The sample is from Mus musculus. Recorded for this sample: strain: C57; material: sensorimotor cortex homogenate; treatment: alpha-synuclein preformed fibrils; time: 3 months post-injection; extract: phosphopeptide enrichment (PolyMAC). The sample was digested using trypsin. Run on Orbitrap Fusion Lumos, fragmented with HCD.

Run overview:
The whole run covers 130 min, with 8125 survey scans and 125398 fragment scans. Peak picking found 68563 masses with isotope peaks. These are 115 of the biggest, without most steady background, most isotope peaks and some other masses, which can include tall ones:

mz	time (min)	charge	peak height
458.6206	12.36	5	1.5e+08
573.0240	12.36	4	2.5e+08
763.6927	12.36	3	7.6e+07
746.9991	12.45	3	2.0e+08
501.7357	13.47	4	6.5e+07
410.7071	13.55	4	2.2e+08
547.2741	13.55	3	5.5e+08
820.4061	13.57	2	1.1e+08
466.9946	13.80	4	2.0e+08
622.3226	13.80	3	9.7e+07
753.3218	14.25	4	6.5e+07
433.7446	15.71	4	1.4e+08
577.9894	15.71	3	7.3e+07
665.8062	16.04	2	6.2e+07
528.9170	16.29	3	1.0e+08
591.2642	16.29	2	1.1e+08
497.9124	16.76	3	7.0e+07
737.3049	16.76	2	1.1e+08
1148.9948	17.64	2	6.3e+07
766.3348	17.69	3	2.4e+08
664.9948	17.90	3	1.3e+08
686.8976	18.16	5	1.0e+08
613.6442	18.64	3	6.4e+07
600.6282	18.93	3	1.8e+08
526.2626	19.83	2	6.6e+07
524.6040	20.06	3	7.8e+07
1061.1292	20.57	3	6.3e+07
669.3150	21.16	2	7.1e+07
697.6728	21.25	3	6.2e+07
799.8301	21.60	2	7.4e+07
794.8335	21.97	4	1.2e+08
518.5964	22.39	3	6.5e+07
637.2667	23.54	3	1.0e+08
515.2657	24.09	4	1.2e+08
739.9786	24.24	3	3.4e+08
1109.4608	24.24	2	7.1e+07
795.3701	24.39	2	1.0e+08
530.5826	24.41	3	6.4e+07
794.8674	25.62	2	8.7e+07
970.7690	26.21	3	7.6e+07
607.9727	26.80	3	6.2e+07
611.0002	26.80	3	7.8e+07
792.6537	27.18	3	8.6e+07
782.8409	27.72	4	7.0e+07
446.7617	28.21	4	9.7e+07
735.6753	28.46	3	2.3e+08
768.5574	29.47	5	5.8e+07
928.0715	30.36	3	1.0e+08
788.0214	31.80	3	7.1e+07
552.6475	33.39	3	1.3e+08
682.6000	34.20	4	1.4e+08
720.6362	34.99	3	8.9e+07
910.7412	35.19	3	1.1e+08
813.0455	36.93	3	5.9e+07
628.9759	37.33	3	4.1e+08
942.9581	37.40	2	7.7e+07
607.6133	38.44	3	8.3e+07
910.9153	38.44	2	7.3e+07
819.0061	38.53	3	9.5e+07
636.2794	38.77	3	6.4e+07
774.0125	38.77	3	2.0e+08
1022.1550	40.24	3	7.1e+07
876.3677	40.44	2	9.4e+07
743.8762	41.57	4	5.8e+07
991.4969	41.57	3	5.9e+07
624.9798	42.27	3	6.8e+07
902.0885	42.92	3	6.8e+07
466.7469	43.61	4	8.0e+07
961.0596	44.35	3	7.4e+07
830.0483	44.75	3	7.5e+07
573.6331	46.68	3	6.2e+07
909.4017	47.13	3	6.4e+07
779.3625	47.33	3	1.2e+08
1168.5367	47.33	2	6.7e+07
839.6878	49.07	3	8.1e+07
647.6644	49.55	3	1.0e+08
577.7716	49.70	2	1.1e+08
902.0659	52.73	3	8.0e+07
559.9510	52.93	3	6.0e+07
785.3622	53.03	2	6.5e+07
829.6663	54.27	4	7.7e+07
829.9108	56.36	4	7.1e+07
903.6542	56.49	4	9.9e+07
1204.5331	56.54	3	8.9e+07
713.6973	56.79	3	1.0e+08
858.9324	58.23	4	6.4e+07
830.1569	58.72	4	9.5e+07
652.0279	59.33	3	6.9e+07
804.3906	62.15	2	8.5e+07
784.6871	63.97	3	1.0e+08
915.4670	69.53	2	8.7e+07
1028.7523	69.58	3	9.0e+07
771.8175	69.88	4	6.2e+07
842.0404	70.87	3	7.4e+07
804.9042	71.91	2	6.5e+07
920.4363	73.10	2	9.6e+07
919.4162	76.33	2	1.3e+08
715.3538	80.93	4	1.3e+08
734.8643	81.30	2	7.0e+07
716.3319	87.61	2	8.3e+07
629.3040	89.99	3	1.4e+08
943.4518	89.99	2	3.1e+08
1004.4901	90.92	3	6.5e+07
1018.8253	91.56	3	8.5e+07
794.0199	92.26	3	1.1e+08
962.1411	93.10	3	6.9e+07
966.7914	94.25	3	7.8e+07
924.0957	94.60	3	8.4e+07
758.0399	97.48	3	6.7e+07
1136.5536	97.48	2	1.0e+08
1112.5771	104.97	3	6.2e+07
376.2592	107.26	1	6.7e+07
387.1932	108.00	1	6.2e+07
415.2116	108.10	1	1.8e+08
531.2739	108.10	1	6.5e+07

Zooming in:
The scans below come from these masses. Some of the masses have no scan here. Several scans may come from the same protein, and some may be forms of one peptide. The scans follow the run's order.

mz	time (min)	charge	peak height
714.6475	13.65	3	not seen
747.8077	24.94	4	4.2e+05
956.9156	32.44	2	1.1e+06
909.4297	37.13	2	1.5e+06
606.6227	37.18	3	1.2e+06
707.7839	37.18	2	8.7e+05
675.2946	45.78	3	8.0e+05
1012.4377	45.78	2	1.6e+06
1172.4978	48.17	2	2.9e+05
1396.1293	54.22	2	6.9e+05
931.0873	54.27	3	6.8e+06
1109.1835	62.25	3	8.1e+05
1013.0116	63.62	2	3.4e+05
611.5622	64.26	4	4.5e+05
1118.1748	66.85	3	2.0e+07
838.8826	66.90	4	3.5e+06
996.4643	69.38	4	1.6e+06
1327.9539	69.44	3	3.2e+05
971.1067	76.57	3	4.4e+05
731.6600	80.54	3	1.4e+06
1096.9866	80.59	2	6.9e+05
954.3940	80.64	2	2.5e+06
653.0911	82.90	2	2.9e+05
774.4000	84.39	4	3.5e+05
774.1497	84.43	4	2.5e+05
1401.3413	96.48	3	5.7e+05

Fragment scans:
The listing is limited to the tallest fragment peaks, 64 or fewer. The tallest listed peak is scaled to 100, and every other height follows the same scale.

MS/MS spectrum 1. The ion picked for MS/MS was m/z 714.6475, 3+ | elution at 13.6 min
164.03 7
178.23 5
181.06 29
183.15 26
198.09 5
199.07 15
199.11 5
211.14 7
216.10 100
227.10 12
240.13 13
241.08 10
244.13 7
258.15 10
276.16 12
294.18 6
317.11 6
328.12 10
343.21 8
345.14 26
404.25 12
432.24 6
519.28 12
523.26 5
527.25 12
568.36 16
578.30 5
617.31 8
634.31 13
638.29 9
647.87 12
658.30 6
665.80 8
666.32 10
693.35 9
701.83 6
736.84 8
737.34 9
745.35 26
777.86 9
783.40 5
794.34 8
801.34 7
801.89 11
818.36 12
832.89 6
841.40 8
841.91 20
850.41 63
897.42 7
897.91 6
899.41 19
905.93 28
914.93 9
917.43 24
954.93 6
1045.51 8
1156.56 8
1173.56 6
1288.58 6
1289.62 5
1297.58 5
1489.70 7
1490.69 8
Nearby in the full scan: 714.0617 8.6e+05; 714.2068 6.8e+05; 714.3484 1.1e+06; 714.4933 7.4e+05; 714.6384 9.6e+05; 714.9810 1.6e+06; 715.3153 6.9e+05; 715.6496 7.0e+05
Peak annotations: y2 at 276.16, y3 at 404.25, y4 at 519.28, y5 at 634.31, y13(2+) at 794.34, y15(2+) at 899.41, b2 at 216.10, b3 at 345.14, y2-H2O at 258.15, y7-H3PO4 at 818.36, y8-H3PO4 at 917.43, y9-H3PO4 at 1045.51, y9-H3PO4(2+) at 523.26, y12-H3PO4(2+) at 701.83, y13-H3PO4 at 1489.70, y13-H3PO4(2+) at 745.35, y14-H3PO4(2+) at 801.89, y15-H3PO4(2+) at 850.41, y16-H3PO4(2+) at 914.93, y16-H2O(2+) at 954.93, b2-H2O at 198.09, b2-NH3 at 199.07, b3-NH3 at 328.12, internal PI-CO at 183.15, internal EP-CO at 199.11, internal PI at 211.14, internal EP at 227.10, internal DK at 244.13, internal SND at 317.11, internal PISND at 527.25, y13-H3PO4 13C at 1490.69
Interpretation: SQEPISNDQKVS[+79.9663]DDDKEK
Confidence: 99%
Source protein: Protein LYRIC (Mtdh, Q80WJ7)

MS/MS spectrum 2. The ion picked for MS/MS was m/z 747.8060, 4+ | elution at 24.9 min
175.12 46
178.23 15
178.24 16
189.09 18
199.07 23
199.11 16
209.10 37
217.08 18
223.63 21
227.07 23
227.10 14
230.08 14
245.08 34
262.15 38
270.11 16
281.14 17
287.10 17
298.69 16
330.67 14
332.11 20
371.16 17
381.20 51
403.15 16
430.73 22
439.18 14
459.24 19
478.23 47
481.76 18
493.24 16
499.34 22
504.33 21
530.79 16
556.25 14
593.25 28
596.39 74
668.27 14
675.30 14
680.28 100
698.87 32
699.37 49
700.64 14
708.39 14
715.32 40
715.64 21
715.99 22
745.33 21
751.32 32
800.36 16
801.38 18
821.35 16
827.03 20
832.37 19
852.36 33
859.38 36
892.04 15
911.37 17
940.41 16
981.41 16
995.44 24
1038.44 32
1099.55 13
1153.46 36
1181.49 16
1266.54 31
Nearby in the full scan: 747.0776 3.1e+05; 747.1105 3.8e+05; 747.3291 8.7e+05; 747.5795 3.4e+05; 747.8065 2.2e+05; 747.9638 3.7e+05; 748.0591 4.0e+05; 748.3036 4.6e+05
Peak annotations: y1 at 175.12, y2 at 262.15, y4 at 478.23, y5 at 593.25, y6 at 680.28, y7 at 751.32, y8 at 852.36, y9 at 981.41, y10 at 1038.44, y11 at 1153.46, y12 at 1266.54, b2 at 245.08, y18-H3PO4(2+) at 940.41, b2-H2O at 227.07, a2 at 217.08, internal DSE at 332.11, internal PPED at 439.18
Interpretation: EDAPPEDKESES[+79.9663]EAKLDGETASDSESR
Confidence: 75%
Other contenders: EDAPPEDKES[+79.9663]ESEAKLDGETASDSESR (confidence 25%)
The doubt is over which residue is modified.
Source protein: Phosphatidate cytidylyltransferase 2 (Cds2, Q99L43)

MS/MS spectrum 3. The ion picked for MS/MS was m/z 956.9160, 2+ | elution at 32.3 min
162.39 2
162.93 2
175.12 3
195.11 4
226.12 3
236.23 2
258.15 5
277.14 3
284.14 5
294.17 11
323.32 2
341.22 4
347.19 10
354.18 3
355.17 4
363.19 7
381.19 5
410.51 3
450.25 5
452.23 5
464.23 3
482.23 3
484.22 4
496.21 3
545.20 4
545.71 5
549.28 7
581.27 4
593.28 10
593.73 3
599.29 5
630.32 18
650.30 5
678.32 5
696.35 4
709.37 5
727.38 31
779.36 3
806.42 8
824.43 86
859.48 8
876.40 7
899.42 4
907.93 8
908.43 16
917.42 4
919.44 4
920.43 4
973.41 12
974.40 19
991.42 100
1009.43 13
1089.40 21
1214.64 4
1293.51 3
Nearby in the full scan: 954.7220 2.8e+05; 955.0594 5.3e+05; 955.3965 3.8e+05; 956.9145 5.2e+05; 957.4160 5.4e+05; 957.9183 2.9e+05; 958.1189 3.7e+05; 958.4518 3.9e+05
Peak annotations: y3 at 347.19, y5 at 630.32, y6 at 727.38, y7 at 824.43, b2 at 294.17, b3 at 381.19, b9 at 1089.40, b9(2+) at 545.20, b10(2+) at 593.73, y2-H2O at 258.15, y6-H2O at 709.37, y7-H2O at 806.42, b2-NH3 at 277.14, b3-H2O at 363.19, b4-H3PO4 at 464.23, b5-H3PO4 at 593.28, b6-H3PO4 at 650.30, b8-H3PO4 at 876.40, b9-H3PO4 at 991.42, b9-H3PO4(2+) at 496.21, precursor-H3PO4(2+) at 907.93, internal PP at 195.11, internal PW at 284.14, internal PWA at 355.17, internal PPWA at 452.23, internal PWAE at 484.22, internal PPPWA at 549.28, b9(2+) 13C at 545.71, precursor-H3PO4(2+) 13C at 908.43
Interpretation: RHST[+79.9663]EGPEDPPPWAEK
Confidence: 50%
Other contenders: RHS[+79.9663]TEGPEDPPPWAEK (confidence 45%)
The doubt is over which residue is modified.
Source protein: Ankyrin repeat domain 34A (Ankrd34a, B2RW11)

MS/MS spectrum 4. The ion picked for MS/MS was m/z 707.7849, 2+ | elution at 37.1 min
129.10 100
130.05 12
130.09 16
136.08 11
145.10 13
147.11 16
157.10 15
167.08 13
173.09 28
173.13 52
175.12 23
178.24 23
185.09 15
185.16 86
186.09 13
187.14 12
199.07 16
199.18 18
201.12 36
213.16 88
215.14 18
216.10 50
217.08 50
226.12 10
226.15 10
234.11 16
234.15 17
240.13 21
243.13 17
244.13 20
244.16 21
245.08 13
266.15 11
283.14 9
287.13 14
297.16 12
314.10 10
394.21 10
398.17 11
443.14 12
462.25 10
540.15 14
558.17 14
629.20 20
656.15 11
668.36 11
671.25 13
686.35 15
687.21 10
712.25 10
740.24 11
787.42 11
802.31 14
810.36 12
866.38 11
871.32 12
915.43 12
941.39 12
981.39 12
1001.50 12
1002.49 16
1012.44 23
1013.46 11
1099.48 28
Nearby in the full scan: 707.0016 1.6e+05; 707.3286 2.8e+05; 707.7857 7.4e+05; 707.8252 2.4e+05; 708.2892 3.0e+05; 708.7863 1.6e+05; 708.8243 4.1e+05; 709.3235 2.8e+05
Peak annotations: -
Interpretation: not identified

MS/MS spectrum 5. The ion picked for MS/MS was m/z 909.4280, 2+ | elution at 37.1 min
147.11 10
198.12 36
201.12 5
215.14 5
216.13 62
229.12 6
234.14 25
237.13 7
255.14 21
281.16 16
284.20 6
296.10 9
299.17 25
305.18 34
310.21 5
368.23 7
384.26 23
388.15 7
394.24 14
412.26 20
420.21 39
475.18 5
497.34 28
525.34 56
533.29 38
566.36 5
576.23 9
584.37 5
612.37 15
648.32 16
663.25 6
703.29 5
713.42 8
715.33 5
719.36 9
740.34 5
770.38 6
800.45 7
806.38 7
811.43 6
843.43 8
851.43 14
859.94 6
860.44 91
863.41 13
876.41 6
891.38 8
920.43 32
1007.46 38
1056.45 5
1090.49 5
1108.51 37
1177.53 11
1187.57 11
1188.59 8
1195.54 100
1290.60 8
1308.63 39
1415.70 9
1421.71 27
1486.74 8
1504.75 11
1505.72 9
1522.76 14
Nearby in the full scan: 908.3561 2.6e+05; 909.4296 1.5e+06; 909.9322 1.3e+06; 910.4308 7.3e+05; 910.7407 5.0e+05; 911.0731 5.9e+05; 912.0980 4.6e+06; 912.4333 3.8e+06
Peak annotations: y1 at 147.11, y2 at 234.14, y3 at 305.18, y4 at 420.21, y5 at 533.29, y6 at 648.32, y7 at 719.36, y8 at 806.38, y9 at 863.41, y10 at 920.43, y11 at 1007.46, y12 at 1108.51, y13 at 1195.54, y14 at 1308.63, y15 at 1421.71, y16 at 1522.76, b2 at 296.10, y2-H2O at 216.13, y13-H2O at 1177.53, y16-H2O at 1504.75, y16-NH3 at 1505.72, b2-H3PO4 at 198.12, b3-H3PO4 at 299.17, b4-H3PO4 at 412.26, b5-H3PO4 at 525.34, b6-H3PO4 at 612.37, b7-H3PO4 at 713.42, b8-H3PO4 at 800.45, b15-H3PO4 at 1415.70, b16-H3PO4 at 1486.74, precursor-H3PO4(2+) at 860.44, internal LS at 201.12, internal TL at 215.14, internal DI at 229.12
Interpretation: S[+79.9663]KTLLSTSGGSADIDASK
Confidence: 95%
Source protein: Volume-regulated anion channel subunit LRRC8B (Lrrc8b, Q5DU41)

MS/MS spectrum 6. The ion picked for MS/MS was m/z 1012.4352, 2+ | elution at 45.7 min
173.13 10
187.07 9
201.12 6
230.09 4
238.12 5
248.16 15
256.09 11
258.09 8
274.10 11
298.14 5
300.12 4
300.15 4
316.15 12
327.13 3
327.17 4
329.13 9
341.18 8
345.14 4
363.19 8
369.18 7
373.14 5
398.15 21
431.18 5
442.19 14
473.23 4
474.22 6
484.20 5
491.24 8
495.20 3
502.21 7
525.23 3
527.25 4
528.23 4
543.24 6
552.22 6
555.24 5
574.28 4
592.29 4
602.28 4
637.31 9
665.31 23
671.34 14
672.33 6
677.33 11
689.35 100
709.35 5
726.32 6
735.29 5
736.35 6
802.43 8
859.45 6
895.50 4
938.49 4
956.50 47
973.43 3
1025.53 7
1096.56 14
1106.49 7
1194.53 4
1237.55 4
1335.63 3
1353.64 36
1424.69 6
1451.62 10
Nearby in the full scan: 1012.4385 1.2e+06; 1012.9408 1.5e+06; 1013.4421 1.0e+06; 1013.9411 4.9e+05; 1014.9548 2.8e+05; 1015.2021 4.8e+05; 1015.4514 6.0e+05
Peak annotations: y2 at 248.16, y3 at 363.19, y4 at 491.24, y5 at 592.29, y6 at 689.35, y7 at 802.43, y8 at 859.45, y9 at 956.50, y11 at 1194.53, y13 at 1451.62, y13(2+) at 726.32, b2 at 187.07, b3 at 274.10, b5 at 502.21, y4-H2O at 473.23, y4-NH3 at 474.22, y5-H2O at 574.28, y6-H2O at 671.34, y6-NH3 at 672.33, y9-H2O at 938.49, y10-H3PO4 at 1025.53, y11-H3PO4 at 1096.56, y13-H3PO4 at 1353.64, y13-H3PO4(2+) at 677.33, y14-H3PO4 at 1424.69, b3-H2O at 256.09, b4-H2O at 369.18, b5-H2O at 484.20, b6-H2O at 555.24, b13-H3PO4 at 1237.55, internal SL-CO at 173.13, internal SL at 201.12, internal PC[+57.0215]-CO at 230.09, internal PC[+57.0215] at 258.09, internal DSL-H2O at 298.14, internal LDA at 300.15, internal DSL at 316.15, internal TQD-H2O at 327.13, internal PTQ at 327.17, internal APC[+57.0215] at 329.13, internal TQD at 345.14, internal DSLD at 431.18, internal PTQD at 442.19, internal PTQDT at 543.24
Interpretation: ADSLDAPC[+57.0215]AS[+79.9663]PGLPTQDTK
Confidence: 99%
Source protein: Protein ZNF365 (Znf365, Q8BG89)

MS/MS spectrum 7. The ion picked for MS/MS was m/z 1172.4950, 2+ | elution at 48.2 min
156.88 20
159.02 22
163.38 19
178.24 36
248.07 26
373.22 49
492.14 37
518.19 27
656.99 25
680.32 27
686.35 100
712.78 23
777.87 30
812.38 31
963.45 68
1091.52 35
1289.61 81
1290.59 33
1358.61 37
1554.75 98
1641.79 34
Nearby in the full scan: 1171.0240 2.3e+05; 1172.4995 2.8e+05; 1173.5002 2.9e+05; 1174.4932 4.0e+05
Peak annotations: y3 at 373.22, y6 at 686.35, y9 at 963.45, y10 at 1091.52, y12 at 1289.61, b2 at 248.07, b4 at 492.14, y13-H3PO4 at 1358.61, y15-H3PO4 at 1554.75, y15-H3PO4(2+) at 777.87, y16-H3PO4 at 1641.79, internal C[+57.0215]DEL at 518.19
Interpretation: SC[+57.0215]DELSPVS[+79.9663]PTQGGYPSEPTR
Confidence: 99%
Source protein: Protein TANC2 (Tanc2, A2A690)

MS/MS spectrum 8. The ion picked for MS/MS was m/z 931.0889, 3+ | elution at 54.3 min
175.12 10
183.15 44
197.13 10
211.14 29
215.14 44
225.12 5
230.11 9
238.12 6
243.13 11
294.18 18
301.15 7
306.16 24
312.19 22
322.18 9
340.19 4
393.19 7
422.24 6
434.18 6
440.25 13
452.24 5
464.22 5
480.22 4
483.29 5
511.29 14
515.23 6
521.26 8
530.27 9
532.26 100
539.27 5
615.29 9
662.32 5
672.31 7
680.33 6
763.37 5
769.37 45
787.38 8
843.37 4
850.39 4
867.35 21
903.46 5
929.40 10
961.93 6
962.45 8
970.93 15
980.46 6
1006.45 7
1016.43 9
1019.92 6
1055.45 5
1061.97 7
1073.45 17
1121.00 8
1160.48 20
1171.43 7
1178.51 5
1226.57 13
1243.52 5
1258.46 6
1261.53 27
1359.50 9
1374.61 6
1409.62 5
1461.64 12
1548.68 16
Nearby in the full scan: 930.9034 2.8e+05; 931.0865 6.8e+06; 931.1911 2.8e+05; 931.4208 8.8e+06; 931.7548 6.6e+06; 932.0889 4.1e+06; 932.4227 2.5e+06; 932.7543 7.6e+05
Peak annotations: y1 at 175.12, y2 at 306.16, y4 at 532.26, y7 at 867.35, y7(2+) at 434.18, y10 at 1171.43, y11 at 1258.46, y12 at 1359.50, y19(2+) at 1019.92, y20(2+) at 1055.45, b2 at 243.13, b3 at 340.19, y4-NH3 at 515.23, y5-H3PO4 at 615.29, y6-H3PO4 at 672.31, y7-H3PO4 at 769.37, y8-H3PO4 at 929.40, y9-H3PO4 at 1016.43, y10-H3PO4 at 1073.45, y11-H3PO4 at 1160.48, y12-H3PO4 at 1261.53, y13-H3PO4 at 1374.61, y14-H3PO4 at 1461.64, y15-H3PO4 at 1548.68, y16-H3PO4(2+) at 843.37, y19-H3PO4(2+) at 970.93, y20-H3PO4(2+) at 1006.45, y22-H3PO4(2+) at 1121.00, b2-H2O at 225.12, b3-H2O at 322.18, a2 at 215.14, a3 at 312.19, internal LP-CO at 183.15, internal LP at 211.14, internal TQ at 230.11, internal TQA at 301.15, internal PSAH at 393.19, internal PLTQ at 440.25, internal PSAHS at 480.22, internal PLTQA at 511.29
Interpretation: ELPLTQAPSAHSSITSGSC[+57.0215]PGT[+79.9663]PEMR
Confidence: 99%
Source protein: Protein TANC2 (Tanc2, A2A690)

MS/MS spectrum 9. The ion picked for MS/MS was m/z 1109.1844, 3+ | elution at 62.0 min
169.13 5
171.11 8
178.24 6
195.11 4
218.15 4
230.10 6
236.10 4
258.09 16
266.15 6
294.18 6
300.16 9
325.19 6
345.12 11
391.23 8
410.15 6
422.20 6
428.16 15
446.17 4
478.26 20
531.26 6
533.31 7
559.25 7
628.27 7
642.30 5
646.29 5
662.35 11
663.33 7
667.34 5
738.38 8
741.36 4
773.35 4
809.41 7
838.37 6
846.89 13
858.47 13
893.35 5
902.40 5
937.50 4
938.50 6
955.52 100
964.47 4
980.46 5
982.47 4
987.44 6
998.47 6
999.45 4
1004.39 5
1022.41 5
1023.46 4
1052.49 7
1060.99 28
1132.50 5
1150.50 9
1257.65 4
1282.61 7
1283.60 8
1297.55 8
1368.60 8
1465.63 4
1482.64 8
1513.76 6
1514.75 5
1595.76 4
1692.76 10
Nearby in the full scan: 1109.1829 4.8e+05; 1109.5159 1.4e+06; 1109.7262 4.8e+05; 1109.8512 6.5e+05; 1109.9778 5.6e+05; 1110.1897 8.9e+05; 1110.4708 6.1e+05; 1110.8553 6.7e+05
Peak annotations: y2 at 218.15, y7 at 662.35, y9 at 858.47, y10 at 955.52, y10(2+) at 478.26, y15 at 1513.76, b6 at 646.29, y10-H2O at 937.50, y10-NH3 at 938.50, b6-H2O at 628.27, b7-H2O at 741.36, internal PPA at 266.15, internal PPV at 294.18, internal SPC[+57.0215] at 345.12, internal PC[+57.0215]ST at 446.17, internal PC[+57.0215]STL at 559.25
Interpretation: ISPC[+57.0215]STLTSSTAS[+79.9663]PPASSPC[+57.0215]STLPPVSTNAAAK
Confidence: 20%
Other contenders: ISPC[+57.0215]STLTSSTASPPASS[+79.9663]PC[+57.0215]STLPPVSTNAAAK (confidence 15%); ISPC[+57.0215]STLTS[+79.9663]STASPPASSPC[+57.0215]STLPPVSTNAAAK (confidence 5%); something else (confidence 60%)
The doubt is over which residue is modified.
Source protein: Protein TANC2 (Tanc2, A2A690), if the peptide is right

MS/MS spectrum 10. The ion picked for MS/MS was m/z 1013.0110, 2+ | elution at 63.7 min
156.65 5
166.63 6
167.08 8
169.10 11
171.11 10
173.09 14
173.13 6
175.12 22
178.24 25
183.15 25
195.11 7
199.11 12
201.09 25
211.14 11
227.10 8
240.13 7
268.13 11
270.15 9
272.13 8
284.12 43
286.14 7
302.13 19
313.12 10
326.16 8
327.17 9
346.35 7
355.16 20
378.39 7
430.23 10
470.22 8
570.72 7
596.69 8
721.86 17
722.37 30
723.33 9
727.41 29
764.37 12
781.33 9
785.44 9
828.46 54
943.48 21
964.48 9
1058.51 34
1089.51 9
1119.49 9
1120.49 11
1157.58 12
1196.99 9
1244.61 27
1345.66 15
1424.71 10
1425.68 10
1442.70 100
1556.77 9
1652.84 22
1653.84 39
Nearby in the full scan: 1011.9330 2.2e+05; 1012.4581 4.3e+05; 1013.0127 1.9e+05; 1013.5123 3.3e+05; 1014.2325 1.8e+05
Peak annotations: y1 at 175.12, y6 at 727.41, y7 at 828.46, y8 at 943.48, y9 at 1058.51, y10 at 1157.58, y11 at 1244.61, y12 at 1345.66, y13 at 1442.70, y13(2+) at 721.86, y15 at 1652.84, b2 at 201.09, b3 at 302.13, y2-NH3 at 272.13, y13-H2O at 1424.71, y13-NH3 at 1425.68, b3-H2O at 284.12, b4-H2O at 355.16, a2 at 173.09, internal AP at 169.10, internal PT-CO at 171.11, internal PL-CO at 183.15, internal PT at 199.11, internal PL at 211.14, internal PE at 227.10, internal PTS-H2O at 268.13, internal TAP at 270.15, internal PTS at 286.14, y15 13C at 1653.84
Interpretation: AETAPLPTSVDDTPEVLNR
Confidence: 99%
Source protein: Phosphatidate cytidylyltransferase 2 (Cds2, Q99L43)

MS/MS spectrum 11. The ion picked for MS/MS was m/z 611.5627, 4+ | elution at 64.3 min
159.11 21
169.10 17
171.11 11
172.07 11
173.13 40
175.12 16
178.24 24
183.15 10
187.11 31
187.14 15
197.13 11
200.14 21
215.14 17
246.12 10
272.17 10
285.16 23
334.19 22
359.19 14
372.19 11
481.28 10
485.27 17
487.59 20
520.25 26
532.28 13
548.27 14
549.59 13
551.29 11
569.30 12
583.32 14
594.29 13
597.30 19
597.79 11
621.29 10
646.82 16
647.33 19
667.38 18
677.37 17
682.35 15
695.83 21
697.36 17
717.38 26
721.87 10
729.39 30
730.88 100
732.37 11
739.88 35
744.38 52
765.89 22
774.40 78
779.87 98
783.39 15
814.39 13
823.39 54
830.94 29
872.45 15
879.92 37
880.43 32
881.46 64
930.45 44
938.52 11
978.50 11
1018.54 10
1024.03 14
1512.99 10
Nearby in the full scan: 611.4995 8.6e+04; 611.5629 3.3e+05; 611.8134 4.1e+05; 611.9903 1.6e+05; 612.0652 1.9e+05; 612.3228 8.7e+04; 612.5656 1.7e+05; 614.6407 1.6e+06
Peak annotations: y1 at 175.12, y4 at 548.27, y5 at 647.33, y6 at 744.38, y11(2+) at 695.83, y13(2+) at 779.87, y13(3+) at 520.25, y14(2+) at 823.39, y15(2+) at 879.92, y16(2+) at 930.45, b2 at 187.11, y10-H3PO4(2+) at 597.30, y12-H3PO4(2+) at 682.35, y13-H3PO4(2+) at 730.88, y14-H3PO4(2+) at 774.40, y14-H2O(2+) at 814.39, y15-H3PO4(2+) at 830.94, y16-H3PO4(2+) at 881.46, b2-H2O at 169.10, b7-H2O at 667.38, a2 at 159.11, internal IG at 171.11, internal GN at 172.07, internal IT-CO at 187.14, internal PV at 197.13, internal IT at 215.14, internal IGN at 285.16, internal SIGN at 372.19
Interpretation: VSIGNITLSPAVSRHS[+79.9663]PVQMNR
Confidence: 75%
Other contenders: VSIGNITLSPAVS[+79.9663]RHSPVQMNR (confidence 20%)
The doubt is over which residue is modified.
Source protein: F-BAR domain only protein 2 (Fcho2, Q3UQN2)

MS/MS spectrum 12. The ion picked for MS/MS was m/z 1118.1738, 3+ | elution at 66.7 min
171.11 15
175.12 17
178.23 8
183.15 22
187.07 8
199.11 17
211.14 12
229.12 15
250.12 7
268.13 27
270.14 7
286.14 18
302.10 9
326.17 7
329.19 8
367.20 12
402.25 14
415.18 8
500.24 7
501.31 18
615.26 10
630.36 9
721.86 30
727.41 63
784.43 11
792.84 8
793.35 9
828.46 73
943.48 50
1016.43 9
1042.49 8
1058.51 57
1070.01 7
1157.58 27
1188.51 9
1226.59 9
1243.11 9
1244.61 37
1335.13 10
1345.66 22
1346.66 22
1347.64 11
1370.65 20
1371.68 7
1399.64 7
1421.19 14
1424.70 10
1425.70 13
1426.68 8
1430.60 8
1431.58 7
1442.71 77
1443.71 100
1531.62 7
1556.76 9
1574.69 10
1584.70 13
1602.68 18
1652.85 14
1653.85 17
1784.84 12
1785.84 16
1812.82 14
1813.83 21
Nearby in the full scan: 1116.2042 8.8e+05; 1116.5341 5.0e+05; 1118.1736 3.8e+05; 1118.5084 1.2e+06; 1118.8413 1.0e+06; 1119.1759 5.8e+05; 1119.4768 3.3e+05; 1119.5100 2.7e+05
Peak annotations: y1 at 175.12, y3 at 402.25, y4 at 501.31, y5 at 630.36, y6 at 727.41, y7 at 828.46, y8 at 943.48, y9 at 1058.51, y10 at 1157.58, y11 at 1244.61, y12 at 1345.66, y13 at 1442.71, y13(2+) at 721.86, y15 at 1652.85, b2 at 229.12, b3 at 286.14, b4 at 415.18, y13-H2O at 1424.70, y13-NH3 at 1425.70, b3-H2O at 268.13, b14-H3PO4 at 1430.60, b16-H3PO4 at 1602.68, b18-H3PO4 at 1812.82, internal PT-CO at 171.11, internal PL-CO at 183.15, internal GE at 187.07, internal PT at 199.11, internal PL at 211.14, internal TAP at 270.14, internal DGE at 302.10, internal PEV at 326.17, internal PTSVD at 500.24, internal PTSVDD at 615.26, y12 13C at 1346.66, y13 13C at 1443.71, y15 13C at 1653.85, b18-H3PO4 13C at 1813.83
Interpretation: LDGETAS[+79.9663]DSESRAETAPLPTSVDDTPEVLNR
Confidence: 40%
Other contenders: LDGETASDS[+79.9663]ESRAETAPLPTSVDDTPEVLNR (confidence 20%); LDGETASDSES[+79.9663]RAETAPLPTSVDDTPEVLNR (confidence 20%); LDGET[+79.9663]ASDSESRAETAPLPTSVDDTPEVLNR (confidence 15%)
The doubt is over which residue is modified.
Source protein: Phosphatidate cytidylyltransferase 2 (Cds2, Q99L43)

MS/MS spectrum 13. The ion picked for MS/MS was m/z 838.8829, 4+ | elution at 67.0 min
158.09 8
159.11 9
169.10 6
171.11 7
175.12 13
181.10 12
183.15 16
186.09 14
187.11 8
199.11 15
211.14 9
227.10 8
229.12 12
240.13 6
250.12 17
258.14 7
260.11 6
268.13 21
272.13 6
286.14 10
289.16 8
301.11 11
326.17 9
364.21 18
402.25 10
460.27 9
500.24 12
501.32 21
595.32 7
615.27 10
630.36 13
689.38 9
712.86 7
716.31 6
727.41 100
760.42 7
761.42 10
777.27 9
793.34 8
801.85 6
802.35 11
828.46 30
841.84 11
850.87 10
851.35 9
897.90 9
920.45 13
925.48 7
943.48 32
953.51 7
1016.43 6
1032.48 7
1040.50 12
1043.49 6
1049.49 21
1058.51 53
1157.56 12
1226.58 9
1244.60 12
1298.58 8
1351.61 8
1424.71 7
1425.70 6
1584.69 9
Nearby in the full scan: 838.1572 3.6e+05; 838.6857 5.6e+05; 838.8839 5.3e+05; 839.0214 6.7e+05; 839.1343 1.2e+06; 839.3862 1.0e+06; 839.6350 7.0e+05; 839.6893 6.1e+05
Peak annotations: y1 at 175.12, y2 at 289.16, y3 at 402.25, y4 at 501.32, y5 at 630.36, y6 at 727.41, y6(2+) at 364.21, y7 at 828.46, y8 at 943.48, y9 at 1058.51, y10 at 1157.56, y11 at 1244.60, b2 at 229.12, b3 at 286.14, y1-NH3 at 158.09, y2-NH3 at 272.13, y8-H2O at 925.48, y9-H2O at 1040.50, y13-H2O at 1424.71, y13-NH3 at 1425.70, y13-H2O(2+) at 712.86, b3-H2O at 268.13, b16-H3PO4(2+) at 801.85, b21-H3PO4(2+) at 1049.49, a3 at 258.14, internal SV-CO at 159.11, internal AP at 169.10, internal PT-CO at 171.11, internal PT-H2O at 181.10, internal PL-CO at 183.15, internal SV at 187.11, internal PT at 199.11, internal PL at 211.14, internal PE at 227.10, internal PEV at 326.17, internal PTSVD at 500.24, internal PTSVDD at 615.27, b16-H3PO4(2+) 13C at 802.35
Interpretation: LDGETAS[+79.9663]DSESRAETAPLPTSVDDTPEVLNR
Confidence: 25%
Other contenders: LDGETASDS[+79.9663]ESRAETAPLPTSVDDTPEVLNR (confidence 20%); LDGETASDSES[+79.9663]RAETAPLPTSVDDTPEVLNR (confidence 15%); LDGET[+79.9663]ASDSESRAETAPLPTSVDDTPEVLNR (confidence 15%); something else (confidence 25%)
The doubt is over which residue is modified.
Source protein: Phosphatidate cytidylyltransferase 2 (Cds2, Q99L43), if the peptide is right

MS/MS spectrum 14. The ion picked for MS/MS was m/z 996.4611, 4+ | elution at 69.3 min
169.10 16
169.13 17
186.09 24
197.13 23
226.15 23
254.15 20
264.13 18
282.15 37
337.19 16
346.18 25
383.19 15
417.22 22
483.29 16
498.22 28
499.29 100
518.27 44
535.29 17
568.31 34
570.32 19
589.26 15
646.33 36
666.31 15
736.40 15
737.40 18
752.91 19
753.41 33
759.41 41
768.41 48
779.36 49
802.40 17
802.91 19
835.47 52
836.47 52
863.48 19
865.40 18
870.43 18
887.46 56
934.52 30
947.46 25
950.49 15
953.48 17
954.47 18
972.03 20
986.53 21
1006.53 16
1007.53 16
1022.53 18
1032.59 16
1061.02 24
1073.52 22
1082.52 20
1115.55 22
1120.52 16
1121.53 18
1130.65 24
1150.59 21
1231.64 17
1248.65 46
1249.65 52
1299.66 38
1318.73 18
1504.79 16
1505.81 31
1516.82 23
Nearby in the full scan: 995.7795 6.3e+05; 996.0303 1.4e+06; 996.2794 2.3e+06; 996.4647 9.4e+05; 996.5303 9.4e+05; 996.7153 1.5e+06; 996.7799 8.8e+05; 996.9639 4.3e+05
Peak annotations: y4 at 346.18, y5 at 417.22, y6 at 518.27, y7 at 646.33, y8 at 759.41, y9 at 887.46, y10 at 986.53, y13 at 1299.66, y9-NH3 at 870.43, y17-NH3(2+) at 865.40, y22-H2O(2+) at 1082.52, b5-H3PO4 at 589.26, a2 at 264.13, internal AGG at 186.09, internal PGV at 254.15, internal PPS at 282.15, internal PAPA at 337.19, internal PGVE at 383.19, internal PGVED at 498.22, internal PPSPGV at 535.29
Interpretation: QYLN[+0.9840]S[+79.9663]PPSPGVEDPAPAPPSPGVC[+57.0215]TSPSEVQLQTAGGGR
Confidence: 20%
Other contenders: Q[+0.9840]YLNS[+79.9663]PPSPGVEDPAPAPPSPGVC[+57.0215]TSPSEVQLQTAGGGR (confidence 20%); QYLNSPPSPGVEDPAPAPPS[+79.9663]PGVC[+57.0215]TSPSEVQLQTAGGGR with an M+1 precursor (confidence 5%); QYLNSPPSPGVEDPAPAPPSPGVC[+57.0215]TS[+79.9663]PSEVQLQTAGGGR with an M+1 precursor (confidence 5%); something else (confidence 50%)
Source protein: Ankyrin repeat domain 34A (Ankrd34a, B2RW11), if the peptide is right

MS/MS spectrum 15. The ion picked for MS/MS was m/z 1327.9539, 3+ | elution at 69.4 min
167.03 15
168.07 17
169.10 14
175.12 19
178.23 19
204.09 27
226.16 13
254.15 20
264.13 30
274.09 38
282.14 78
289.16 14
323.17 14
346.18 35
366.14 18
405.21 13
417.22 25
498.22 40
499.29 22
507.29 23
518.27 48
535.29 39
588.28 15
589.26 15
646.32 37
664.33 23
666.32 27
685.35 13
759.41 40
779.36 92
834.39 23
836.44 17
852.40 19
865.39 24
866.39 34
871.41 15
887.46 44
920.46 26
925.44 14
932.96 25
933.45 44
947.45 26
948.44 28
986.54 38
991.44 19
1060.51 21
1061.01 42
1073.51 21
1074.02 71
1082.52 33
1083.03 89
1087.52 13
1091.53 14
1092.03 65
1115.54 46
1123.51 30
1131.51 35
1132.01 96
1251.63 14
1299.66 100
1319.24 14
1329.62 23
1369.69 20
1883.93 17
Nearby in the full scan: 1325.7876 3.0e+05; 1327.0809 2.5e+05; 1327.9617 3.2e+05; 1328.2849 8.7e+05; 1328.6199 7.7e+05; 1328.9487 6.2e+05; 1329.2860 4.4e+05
Peak annotations: y1 at 175.12, y3 at 289.16, y4 at 346.18, y5 at 417.22, y6 at 518.27, y7 at 646.32, y8 at 759.41, y9 at 887.46, y10 at 986.54, y13 at 1299.66, y22(2+) at 1131.51, b3 at 405.21, y22-H3PO4(2+) at 1082.52, b5-H2O at 588.28, b5-NH3 at 589.26, a2 at 264.13, internal PGV at 254.15, internal SPP at 282.14, internal PGVED at 498.22, internal PPSPGV at 535.29
Interpretation: QYLNSPPSPGVEDPAPAPPSPGVC[+57.0215]TS[+79.9663]PSEVQLQTAGGGR
Confidence: 60%
Other contenders: QYLNSPPS[+79.9663]PGVEDPAPAPPSPGVC[+57.0215]TSPSEVQLQTAGGGR (confidence 10%); QYLNSPPSPGVEDPAPAPPS[+79.9663]PGVC[+57.0215]TSPSEVQLQTAGGGR (confidence 5%); QYLNSPPSPGVEDPAPAPPSPGVC[+57.0215]T[+79.9663]SPSEVQLQTAGGGR (confidence 5%)
The doubt is over which residue is modified.
Source protein: Ankyrin repeat domain 34A (Ankrd34a, B2RW11)

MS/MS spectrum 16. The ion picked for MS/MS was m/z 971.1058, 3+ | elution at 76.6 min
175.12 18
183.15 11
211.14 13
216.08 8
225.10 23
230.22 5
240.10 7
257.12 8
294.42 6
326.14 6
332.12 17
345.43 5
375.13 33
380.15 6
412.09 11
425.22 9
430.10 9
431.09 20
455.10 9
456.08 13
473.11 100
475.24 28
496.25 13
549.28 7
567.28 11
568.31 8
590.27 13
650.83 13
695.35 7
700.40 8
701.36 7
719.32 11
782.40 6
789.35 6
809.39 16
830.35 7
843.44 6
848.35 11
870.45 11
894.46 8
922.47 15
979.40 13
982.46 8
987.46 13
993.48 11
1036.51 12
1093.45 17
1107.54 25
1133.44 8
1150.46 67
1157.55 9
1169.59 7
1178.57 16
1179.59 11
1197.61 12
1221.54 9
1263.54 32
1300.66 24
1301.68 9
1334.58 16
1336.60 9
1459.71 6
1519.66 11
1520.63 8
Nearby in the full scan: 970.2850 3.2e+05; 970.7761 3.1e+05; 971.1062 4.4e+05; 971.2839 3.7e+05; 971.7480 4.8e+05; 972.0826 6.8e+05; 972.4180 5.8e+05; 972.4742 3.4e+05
Peak annotations: b2 at 225.10, b3 at 326.14, b4 at 425.22, b5 at 496.25, b6 at 567.28, b7 at 695.35, b9 at 809.39, b10 at 922.47, b11 at 1036.51, b12 at 1107.54, b13 at 1178.57, b6-H2O at 549.28
Interpretation: SHTVAAQGGINAALGNMEEDNWRWHF
Confidence: 90%
Source protein: Succinate dehydrogenase [ubiquinone] flavoprotein subunit, mitochondrial (Sdha, Q8K2B3)

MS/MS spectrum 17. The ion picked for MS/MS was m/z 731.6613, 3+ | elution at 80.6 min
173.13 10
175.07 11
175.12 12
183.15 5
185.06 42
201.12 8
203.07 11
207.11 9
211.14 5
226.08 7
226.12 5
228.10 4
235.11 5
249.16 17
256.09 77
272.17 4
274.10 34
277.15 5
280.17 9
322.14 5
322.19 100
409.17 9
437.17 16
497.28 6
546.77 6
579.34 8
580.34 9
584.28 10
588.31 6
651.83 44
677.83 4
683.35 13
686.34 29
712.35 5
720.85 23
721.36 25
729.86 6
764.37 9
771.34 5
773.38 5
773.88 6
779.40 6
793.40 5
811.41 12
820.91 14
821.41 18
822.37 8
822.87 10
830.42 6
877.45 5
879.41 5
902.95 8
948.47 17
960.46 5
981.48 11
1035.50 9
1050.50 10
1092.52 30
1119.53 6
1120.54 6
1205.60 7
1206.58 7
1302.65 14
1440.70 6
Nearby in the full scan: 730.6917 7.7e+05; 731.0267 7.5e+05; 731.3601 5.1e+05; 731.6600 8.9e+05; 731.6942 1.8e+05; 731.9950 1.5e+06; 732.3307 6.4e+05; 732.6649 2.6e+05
Peak annotations: y1 at 175.12, y2 at 322.19, y4 at 584.28, y5 at 683.35, y6 at 811.41, y7 at 948.47, y8 at 1035.50, y9 at 1092.52, y9(2+) at 546.77, y10 at 1205.60, y11 at 1302.65, y11(2+) at 651.83, b2 at 203.07, b3 at 274.10, b4 at 437.17, y6-H2O at 793.40, y12-H3PO4(2+) at 686.34, y13-H3PO4(2+) at 729.86, y14-H3PO4(2+) at 773.38, b2-H2O at 185.06, b3-H2O at 256.09, a2 at 175.07, a4 at 409.17, internal IS-CO at 173.13, internal PL-CO at 183.15, internal IS at 201.12, internal AY-CO at 207.11, internal PL at 211.14, internal AY at 235.11, internal YI-CO at 249.16, internal YI at 277.15, y14-H3PO4(2+) 13C at 773.88
Interpretation: DSAYISSS[+79.9663]PLGSHQVFDFR
Confidence: 98%
Source protein: Protein TANC2 (Tanc2, A2A690)

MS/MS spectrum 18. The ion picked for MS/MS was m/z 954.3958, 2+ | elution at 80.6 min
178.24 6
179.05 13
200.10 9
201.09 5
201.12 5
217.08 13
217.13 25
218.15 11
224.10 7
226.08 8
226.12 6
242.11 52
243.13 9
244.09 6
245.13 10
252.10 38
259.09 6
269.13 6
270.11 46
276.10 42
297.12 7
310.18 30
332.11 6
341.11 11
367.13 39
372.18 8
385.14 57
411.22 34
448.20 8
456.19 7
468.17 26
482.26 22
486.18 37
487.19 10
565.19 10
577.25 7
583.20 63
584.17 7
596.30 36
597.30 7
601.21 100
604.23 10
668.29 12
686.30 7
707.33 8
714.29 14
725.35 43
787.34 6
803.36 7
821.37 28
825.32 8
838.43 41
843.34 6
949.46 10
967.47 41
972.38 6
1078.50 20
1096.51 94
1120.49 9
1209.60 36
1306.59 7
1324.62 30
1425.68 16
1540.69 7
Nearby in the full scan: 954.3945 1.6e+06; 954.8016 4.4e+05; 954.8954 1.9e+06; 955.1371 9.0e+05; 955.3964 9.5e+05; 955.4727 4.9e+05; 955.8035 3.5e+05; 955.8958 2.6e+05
Peak annotations: y2 at 310.18, y3 at 411.22, y4 at 482.26, y5 at 596.30, y6 at 725.35, y7 at 838.43, y8 at 967.47, y9 at 1096.51, y10 at 1209.60, y11 at 1324.62, y12 at 1425.68, y13 at 1540.69, y14(2+) at 821.37, y6-H2O at 707.33, y8-H2O at 949.46, y9-H2O at 1078.50, b3-H3PO4 at 270.11, b4-H3PO4 at 385.14, b5-H3PO4 at 486.18, b6-H3PO4 at 601.21, b7-H3PO4 at 714.29, b8-H3PO4 at 843.34, b9-H3PO4 at 972.38, internal TD at 217.08, internal EN-H2O at 226.08, internal IE at 243.13, internal EN at 244.09, internal EE at 259.09, internal DTD at 332.11, internal IEE at 372.18
Interpretation: [+42.0106]-GS[+79.9663]TDTDIEELENATYK
Confidence: 80%
Other contenders: [+42.0106]-GST[+79.9663]DTDIEELENATYK (confidence 15%)
The doubt is over which residue is modified.
Source protein: Dual specificity calcium/calmodulin-dependent 3',5'-cyclic nucleotide phosphodiesterase 1A (Pde1a, Q61481)

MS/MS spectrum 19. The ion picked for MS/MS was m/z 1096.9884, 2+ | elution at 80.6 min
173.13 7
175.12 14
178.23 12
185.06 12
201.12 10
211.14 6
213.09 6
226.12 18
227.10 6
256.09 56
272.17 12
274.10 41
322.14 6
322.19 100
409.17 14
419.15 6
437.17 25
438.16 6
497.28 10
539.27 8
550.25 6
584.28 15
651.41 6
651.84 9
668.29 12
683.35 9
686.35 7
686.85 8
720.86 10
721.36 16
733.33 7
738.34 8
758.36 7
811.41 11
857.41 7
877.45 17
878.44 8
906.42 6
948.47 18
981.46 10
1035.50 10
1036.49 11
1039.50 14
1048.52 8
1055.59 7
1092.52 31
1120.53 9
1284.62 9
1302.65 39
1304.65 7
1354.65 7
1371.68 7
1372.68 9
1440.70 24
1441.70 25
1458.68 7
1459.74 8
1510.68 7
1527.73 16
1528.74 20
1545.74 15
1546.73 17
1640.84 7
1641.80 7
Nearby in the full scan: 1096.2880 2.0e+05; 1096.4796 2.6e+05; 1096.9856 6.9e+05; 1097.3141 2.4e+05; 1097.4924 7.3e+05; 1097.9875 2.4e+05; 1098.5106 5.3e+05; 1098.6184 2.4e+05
The same neutral mass as scan 17, at another charge and at about the same time. Recurring here: that scan's y4, y5, y6, y7, y8, y9, y11 and y11(2+).
Peak annotations: y1 at 175.12, y2 at 322.19, y4 at 584.28, y5 at 683.35, y6 at 811.41, y7 at 948.47, y8 at 1035.50, y9 at 1092.52, y11 at 1302.65, y11(2+) at 651.84, b3 at 274.10, b4 at 437.17, b5 at 550.25, y12-H3PO4 at 1371.68, y12-H3PO4(2+) at 686.35, y14-H3PO4 at 1545.74, b2-H2O at 185.06, b3-H2O at 256.09, b4-H2O at 419.15, a4 at 409.17, internal IS-CO at 173.13, internal IS at 201.12, internal PL at 211.14, y12-H3PO4(2+) 13C at 686.85, y12-H3PO4 13C at 1372.68
Interpretation: DSAYISSS[+79.9663]PLGSHQVFDFR
Confidence: 99%
Source protein: Protein TANC2 (Tanc2, A2A690)

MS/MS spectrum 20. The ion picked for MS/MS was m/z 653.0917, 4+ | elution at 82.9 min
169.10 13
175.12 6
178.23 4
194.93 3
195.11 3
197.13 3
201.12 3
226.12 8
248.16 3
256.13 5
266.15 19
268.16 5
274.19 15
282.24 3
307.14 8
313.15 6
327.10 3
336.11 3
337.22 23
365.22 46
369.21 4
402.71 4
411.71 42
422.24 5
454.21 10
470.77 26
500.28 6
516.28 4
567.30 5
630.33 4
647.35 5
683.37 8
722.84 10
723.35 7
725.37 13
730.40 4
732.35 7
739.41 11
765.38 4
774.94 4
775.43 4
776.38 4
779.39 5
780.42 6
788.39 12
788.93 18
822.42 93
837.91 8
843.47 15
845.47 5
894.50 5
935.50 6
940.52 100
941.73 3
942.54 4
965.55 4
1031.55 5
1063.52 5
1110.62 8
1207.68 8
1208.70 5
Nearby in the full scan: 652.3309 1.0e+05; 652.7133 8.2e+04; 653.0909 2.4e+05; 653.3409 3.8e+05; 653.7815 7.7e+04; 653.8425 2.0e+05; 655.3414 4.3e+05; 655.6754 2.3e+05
Peak annotations: y2 at 307.14, y3 at 454.21, y4 at 567.30, y6 at 725.37, y7 at 822.42, y7(2+) at 411.71, y8 at 935.50, b10 at 1063.52, b15(2+) at 788.39, y7-H2O(2+) at 402.71, b7-H3PO4 at 683.37, b8-H3PO4 at 780.42, b10-H3PO4 at 965.55, b14-H2O(2+) at 722.84, b15-H3PO4(2+) at 739.41, b15-H2O(2+) at 779.39, internal PAS at 256.13, internal PQS at 313.15, internal IPAS at 369.21, internal PASLF at 516.28
Interpretation: STKPSLS[+79.9663]PGKPQSSLVIPASLFC[+57.0215]K
Confidence: 60%
Other contenders: STKPS[+79.9663]LSPGKPQSSLVIPASLFC[+57.0215]K (confidence 15%); S[+79.9663]TKPSLSPGKPQSSLVIPASLFC[+57.0215]K (confidence 10%); something else (confidence 15%)
The doubt is over which residue is modified.
Source protein: Guanylate cyclase soluble subunit alpha-1 (Gucy1a1, Q9ERL9)

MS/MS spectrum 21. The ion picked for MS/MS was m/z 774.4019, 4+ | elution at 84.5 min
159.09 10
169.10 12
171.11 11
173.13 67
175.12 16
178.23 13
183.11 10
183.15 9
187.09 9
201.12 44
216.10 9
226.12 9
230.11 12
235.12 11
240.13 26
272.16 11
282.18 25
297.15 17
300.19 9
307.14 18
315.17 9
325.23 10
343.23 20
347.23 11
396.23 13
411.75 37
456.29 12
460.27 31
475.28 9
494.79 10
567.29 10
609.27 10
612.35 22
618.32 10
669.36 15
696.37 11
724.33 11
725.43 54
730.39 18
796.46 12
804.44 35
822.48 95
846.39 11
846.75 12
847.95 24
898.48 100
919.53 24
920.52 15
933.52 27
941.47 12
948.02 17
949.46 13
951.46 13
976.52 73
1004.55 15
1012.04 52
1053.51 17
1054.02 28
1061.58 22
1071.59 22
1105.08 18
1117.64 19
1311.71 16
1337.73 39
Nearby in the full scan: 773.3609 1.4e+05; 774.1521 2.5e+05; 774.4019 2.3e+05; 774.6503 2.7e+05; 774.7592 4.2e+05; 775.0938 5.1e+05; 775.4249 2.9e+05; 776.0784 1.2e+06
Peak annotations: y1 at 175.12, y4 at 456.29, y7 at 725.43, y8 at 822.48, y8(2+) at 411.75, y9 at 919.53, y9(2+) at 460.27, b2 at 201.12, b12 at 1311.71, b2-H2O at 183.11, b3-H2O at 240.13, b13-NH3(2+) at 696.37, a2 at 173.13, internal APL at 282.18
Interpretation: LSGINEIPRPFSPPVTSNTS[+79.9663]PPPTAPLAR with an M+1 precursor
Confidence: 55%
Other contenders: LSGINEIPRPFSPPVTS[+79.9663]NTSPPPTAPLAR with an M+1 precursor (confidence 15%); LSGINEIPRPFSPPVT[+79.9663]SNTSPPPTAPLAR with an M+1 precursor (confidence 5%); LSGINEIPRPFSPPVTSNT[+79.9663]SPPPTAPLAR with an M+1 precursor (confidence 5%); something else (confidence 20%)
The doubt is over which residue is modified.
Source protein: F-BAR domain only protein 2 (Fcho2, Q3UQN2)

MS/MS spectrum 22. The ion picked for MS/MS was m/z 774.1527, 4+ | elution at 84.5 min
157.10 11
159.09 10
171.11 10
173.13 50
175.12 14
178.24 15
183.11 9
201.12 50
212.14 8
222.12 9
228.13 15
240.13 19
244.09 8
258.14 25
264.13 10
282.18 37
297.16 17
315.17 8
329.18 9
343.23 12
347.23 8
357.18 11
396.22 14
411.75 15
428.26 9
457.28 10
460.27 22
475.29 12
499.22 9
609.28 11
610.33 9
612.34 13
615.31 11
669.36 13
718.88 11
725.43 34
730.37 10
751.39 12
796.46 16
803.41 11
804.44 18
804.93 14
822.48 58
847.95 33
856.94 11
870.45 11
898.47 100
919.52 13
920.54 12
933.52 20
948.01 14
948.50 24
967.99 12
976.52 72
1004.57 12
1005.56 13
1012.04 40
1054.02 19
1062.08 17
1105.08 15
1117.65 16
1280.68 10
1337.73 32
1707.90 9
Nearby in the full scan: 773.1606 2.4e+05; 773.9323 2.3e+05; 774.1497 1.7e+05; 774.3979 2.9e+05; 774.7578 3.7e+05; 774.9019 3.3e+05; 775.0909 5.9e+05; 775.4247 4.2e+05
Peak annotations: y1 at 175.12, y7 at 725.43, y8 at 822.48, y8(2+) at 411.75, y9 at 919.52, y9(2+) at 460.27, y24(3+) at 870.45, b2 at 201.12, b3 at 258.14, b2-H2O at 183.11, b3-H2O at 240.13, a2 at 173.13, internal APL at 282.18, internal INE at 357.18
Interpretation: LSGINEIPRPFS[+79.9663]PPVTSNTSPPPTAPLAR
Confidence: 65%
Other contenders: LSGINEIPRPFSPPVTSNTS[+79.9663]PPPTAPLAR (confidence 10%); LSGINEIPRPFSPPVTS[+79.9663]NTSPPPTAPLAR (confidence 5%); something else (confidence 20%)
The doubt is over which residue is modified.
Source protein: F-BAR domain only protein 2 (Fcho2, Q3UQN2)
Further peaks fit a co-eluting peptide: ISVAGVTSGNVGYLAHAIHQVTK/3 at m/z 774.76, with y4 at 475.29, y5 at 612.34, y7 at 796.46, y8 at 933.52, y10 at 1117.65, y12 at 1337.73

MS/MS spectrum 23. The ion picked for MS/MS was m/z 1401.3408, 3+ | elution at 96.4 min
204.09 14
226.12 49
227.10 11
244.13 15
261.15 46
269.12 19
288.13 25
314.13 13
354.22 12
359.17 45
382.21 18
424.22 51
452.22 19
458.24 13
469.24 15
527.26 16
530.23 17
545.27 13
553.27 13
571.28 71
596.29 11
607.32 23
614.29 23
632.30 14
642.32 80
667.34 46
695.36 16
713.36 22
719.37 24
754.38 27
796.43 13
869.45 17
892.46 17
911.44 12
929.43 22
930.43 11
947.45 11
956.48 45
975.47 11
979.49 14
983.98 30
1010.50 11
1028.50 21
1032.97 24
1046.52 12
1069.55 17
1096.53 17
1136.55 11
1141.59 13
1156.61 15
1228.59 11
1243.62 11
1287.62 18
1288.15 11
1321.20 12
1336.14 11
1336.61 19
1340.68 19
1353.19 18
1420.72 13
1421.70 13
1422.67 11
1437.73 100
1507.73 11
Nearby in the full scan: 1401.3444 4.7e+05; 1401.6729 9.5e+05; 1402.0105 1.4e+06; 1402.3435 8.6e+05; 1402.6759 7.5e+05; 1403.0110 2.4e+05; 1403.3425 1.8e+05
Peak annotations: y2 at 261.15, y3 at 424.22, y4 at 571.28, y5 at 642.32, y7 at 869.45, y8 at 956.48, y9 at 1069.55, y10 at 1156.61, y11 at 1243.62, y12 at 1340.68, y13 at 1437.73, y13(2+) at 719.37, y18(2+) at 1032.97, y23(2+) at 1287.62, y24(2+) at 1336.14, b2 at 288.13, b3 at 359.17, b4 at 458.24, b5 at 545.27, b6 at 632.30, b9 at 947.45, b10 at 1046.52, y2-NH3 at 244.13, y13-NH3 at 1420.72, y14-NH3 at 1507.73, y14-NH3(2+) at 754.38, y18-H3PO4(2+) at 983.98, y20-H3PO4(2+) at 1096.53, b5-H2O at 527.26, b6-H2O at 614.29, b7-H2O at 713.36, b9-H2O at 929.43, b10-H2O at 1028.50, b11-H2O at 1141.59, internal PQ at 226.12, internal PE at 227.10, internal PGN at 269.12, internal PGNL at 382.21, internal PQPE at 452.22, internal PGNLPQ at 607.32
Interpretation: TWAVSSVDTVLSPTSPGNLPQPES[+79.9663]FSPPSSISNIAFYNK
Confidence: 55%
Other contenders: TWAVSSVDTVLSPTSPGNLPQPESFS[+79.9663]PPSSISNIAFYNK (confidence 40%)
The doubt is over which residue is modified.
Source protein: Protein TANC2 (Tanc2, A2A690)

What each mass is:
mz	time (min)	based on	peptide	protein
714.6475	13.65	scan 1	SQEPISNDQKVS[+79.9663]DDDKEK	Mtdh
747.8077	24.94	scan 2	EDAPPEDKESES[+79.9663]EAKLDGETASDSESR (site uncertain)	Cds2
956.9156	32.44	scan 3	RHST[+79.9663]EGPEDPPPWAEK (site uncertain)	Ankrd34a
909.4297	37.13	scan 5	S[+79.9663]KTLLSTSGGSADIDASK	Lrrc8b
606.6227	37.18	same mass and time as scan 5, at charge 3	S[+79.9663]KTLLSTSGGSADIDASK	Lrrc8b
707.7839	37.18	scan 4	unlabelled	-
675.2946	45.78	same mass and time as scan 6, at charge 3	ADSLDAPC[+57.0215]AS[+79.9663]PGLPTQDTK	Znf365
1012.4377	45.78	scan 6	ADSLDAPC[+57.0215]AS[+79.9663]PGLPTQDTK	Znf365
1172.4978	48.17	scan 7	SC[+57.0215]DELSPVS[+79.9663]PTQGGYPSEPTR	Tanc2
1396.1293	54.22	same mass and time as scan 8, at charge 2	ELPLTQAPSAHSSITSGSC[+57.0215]PGT[+79.9663]PEMR	Tanc2
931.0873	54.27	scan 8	ELPLTQAPSAHSSITSGSC[+57.0215]PGT[+79.9663]PEMR	Tanc2
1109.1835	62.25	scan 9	ISPC[+57.0215]STLTSSTAS[+79.9663]PPASSPC[+57.0215]STLPPVSTNAAAK (only a guess)	Tanc2, if the peptide is right
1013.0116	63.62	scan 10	AETAPLPTSVDDTPEVLNR	Cds2
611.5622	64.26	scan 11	VSIGNITLSPAVSRHS[+79.9663]PVQMNR (site uncertain)	Fcho2
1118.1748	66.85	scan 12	LDGETAS[+79.9663]DSESRAETAPLPTSVDDTPEVLNR (site uncertain)	Cds2
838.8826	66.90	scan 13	LDGETAS[+79.9663]DSESRAETAPLPTSVDDTPEVLNR (only a guess)	Cds2, if the peptide is right
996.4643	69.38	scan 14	QYLN[+0.9840]S[+79.9663]PPSPGVEDPAPAPPSPGVC[+57.0215]TSPSEVQLQTAGGGR (only a guess)	Ankrd34a, if the peptide is right
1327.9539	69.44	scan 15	QYLNSPPSPGVEDPAPAPPSPGVC[+57.0215]TS[+79.9663]PSEVQLQTAGGGR (site uncertain)	Ankrd34a
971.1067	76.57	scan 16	SHTVAAQGGINAALGNMEEDNWRWHF	Sdha
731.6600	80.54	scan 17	DSAYISSS[+79.9663]PLGSHQVFDFR	Tanc2
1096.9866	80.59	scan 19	DSAYISSS[+79.9663]PLGSHQVFDFR	Tanc2
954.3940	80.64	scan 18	[+42.0106]-GS[+79.9663]TDTDIEELENATYK (site uncertain)	Pde1a
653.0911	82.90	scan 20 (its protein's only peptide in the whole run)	STKPSLS[+79.9663]PGKPQSSLVIPASLFC[+57.0215]K (site uncertain)	Gucy1a1 (rests on one peptide)
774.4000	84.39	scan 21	LSGINEIPRPFSPPVTSNTS[+79.9663]PPPTAPLAR with an M+1 precursor (site uncertain)	Fcho2
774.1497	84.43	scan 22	LSGINEIPRPFS[+79.9663]PPVTSNTSPPPTAPLAR (site uncertain)	Fcho2
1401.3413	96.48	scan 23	TWAVSSVDTVLSPTSPGNLPQPES[+79.9663]FSPPSSISNIAFYNK (site uncertain)	Tanc2

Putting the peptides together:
- Scans 2, 10 and 12: 3 peptides of Phosphatidate cytidylyltransferase 2 (Cds2, Q99L43). These scans cover residues 11-56 of its 444 residues. Scan 13 may belong here too.
- Scans 3 and 15: 2 peptides of Ankyrin repeat domain 34A (Ankrd34a, B2RW11). These scans cover residues 158-196 and 288-303 of its 495 residues. Scan 14 may belong here too.
- Scans 7, 8, 17, 19 and 23: 4 peptides of Protein TANC2 (Tanc2, A2A690). These scans cover residues 413-438, 1455-1473, 1823-1843 and 1871-1909 of its 1994 residues. Scan 9 may belong here too.
- Scans 11, 21 and 22: 2 peptides of F-BAR domain only protein 2 (Fcho2, Q3UQN2). These scans cover residues 379-400 and 476-504 of its 809 residues.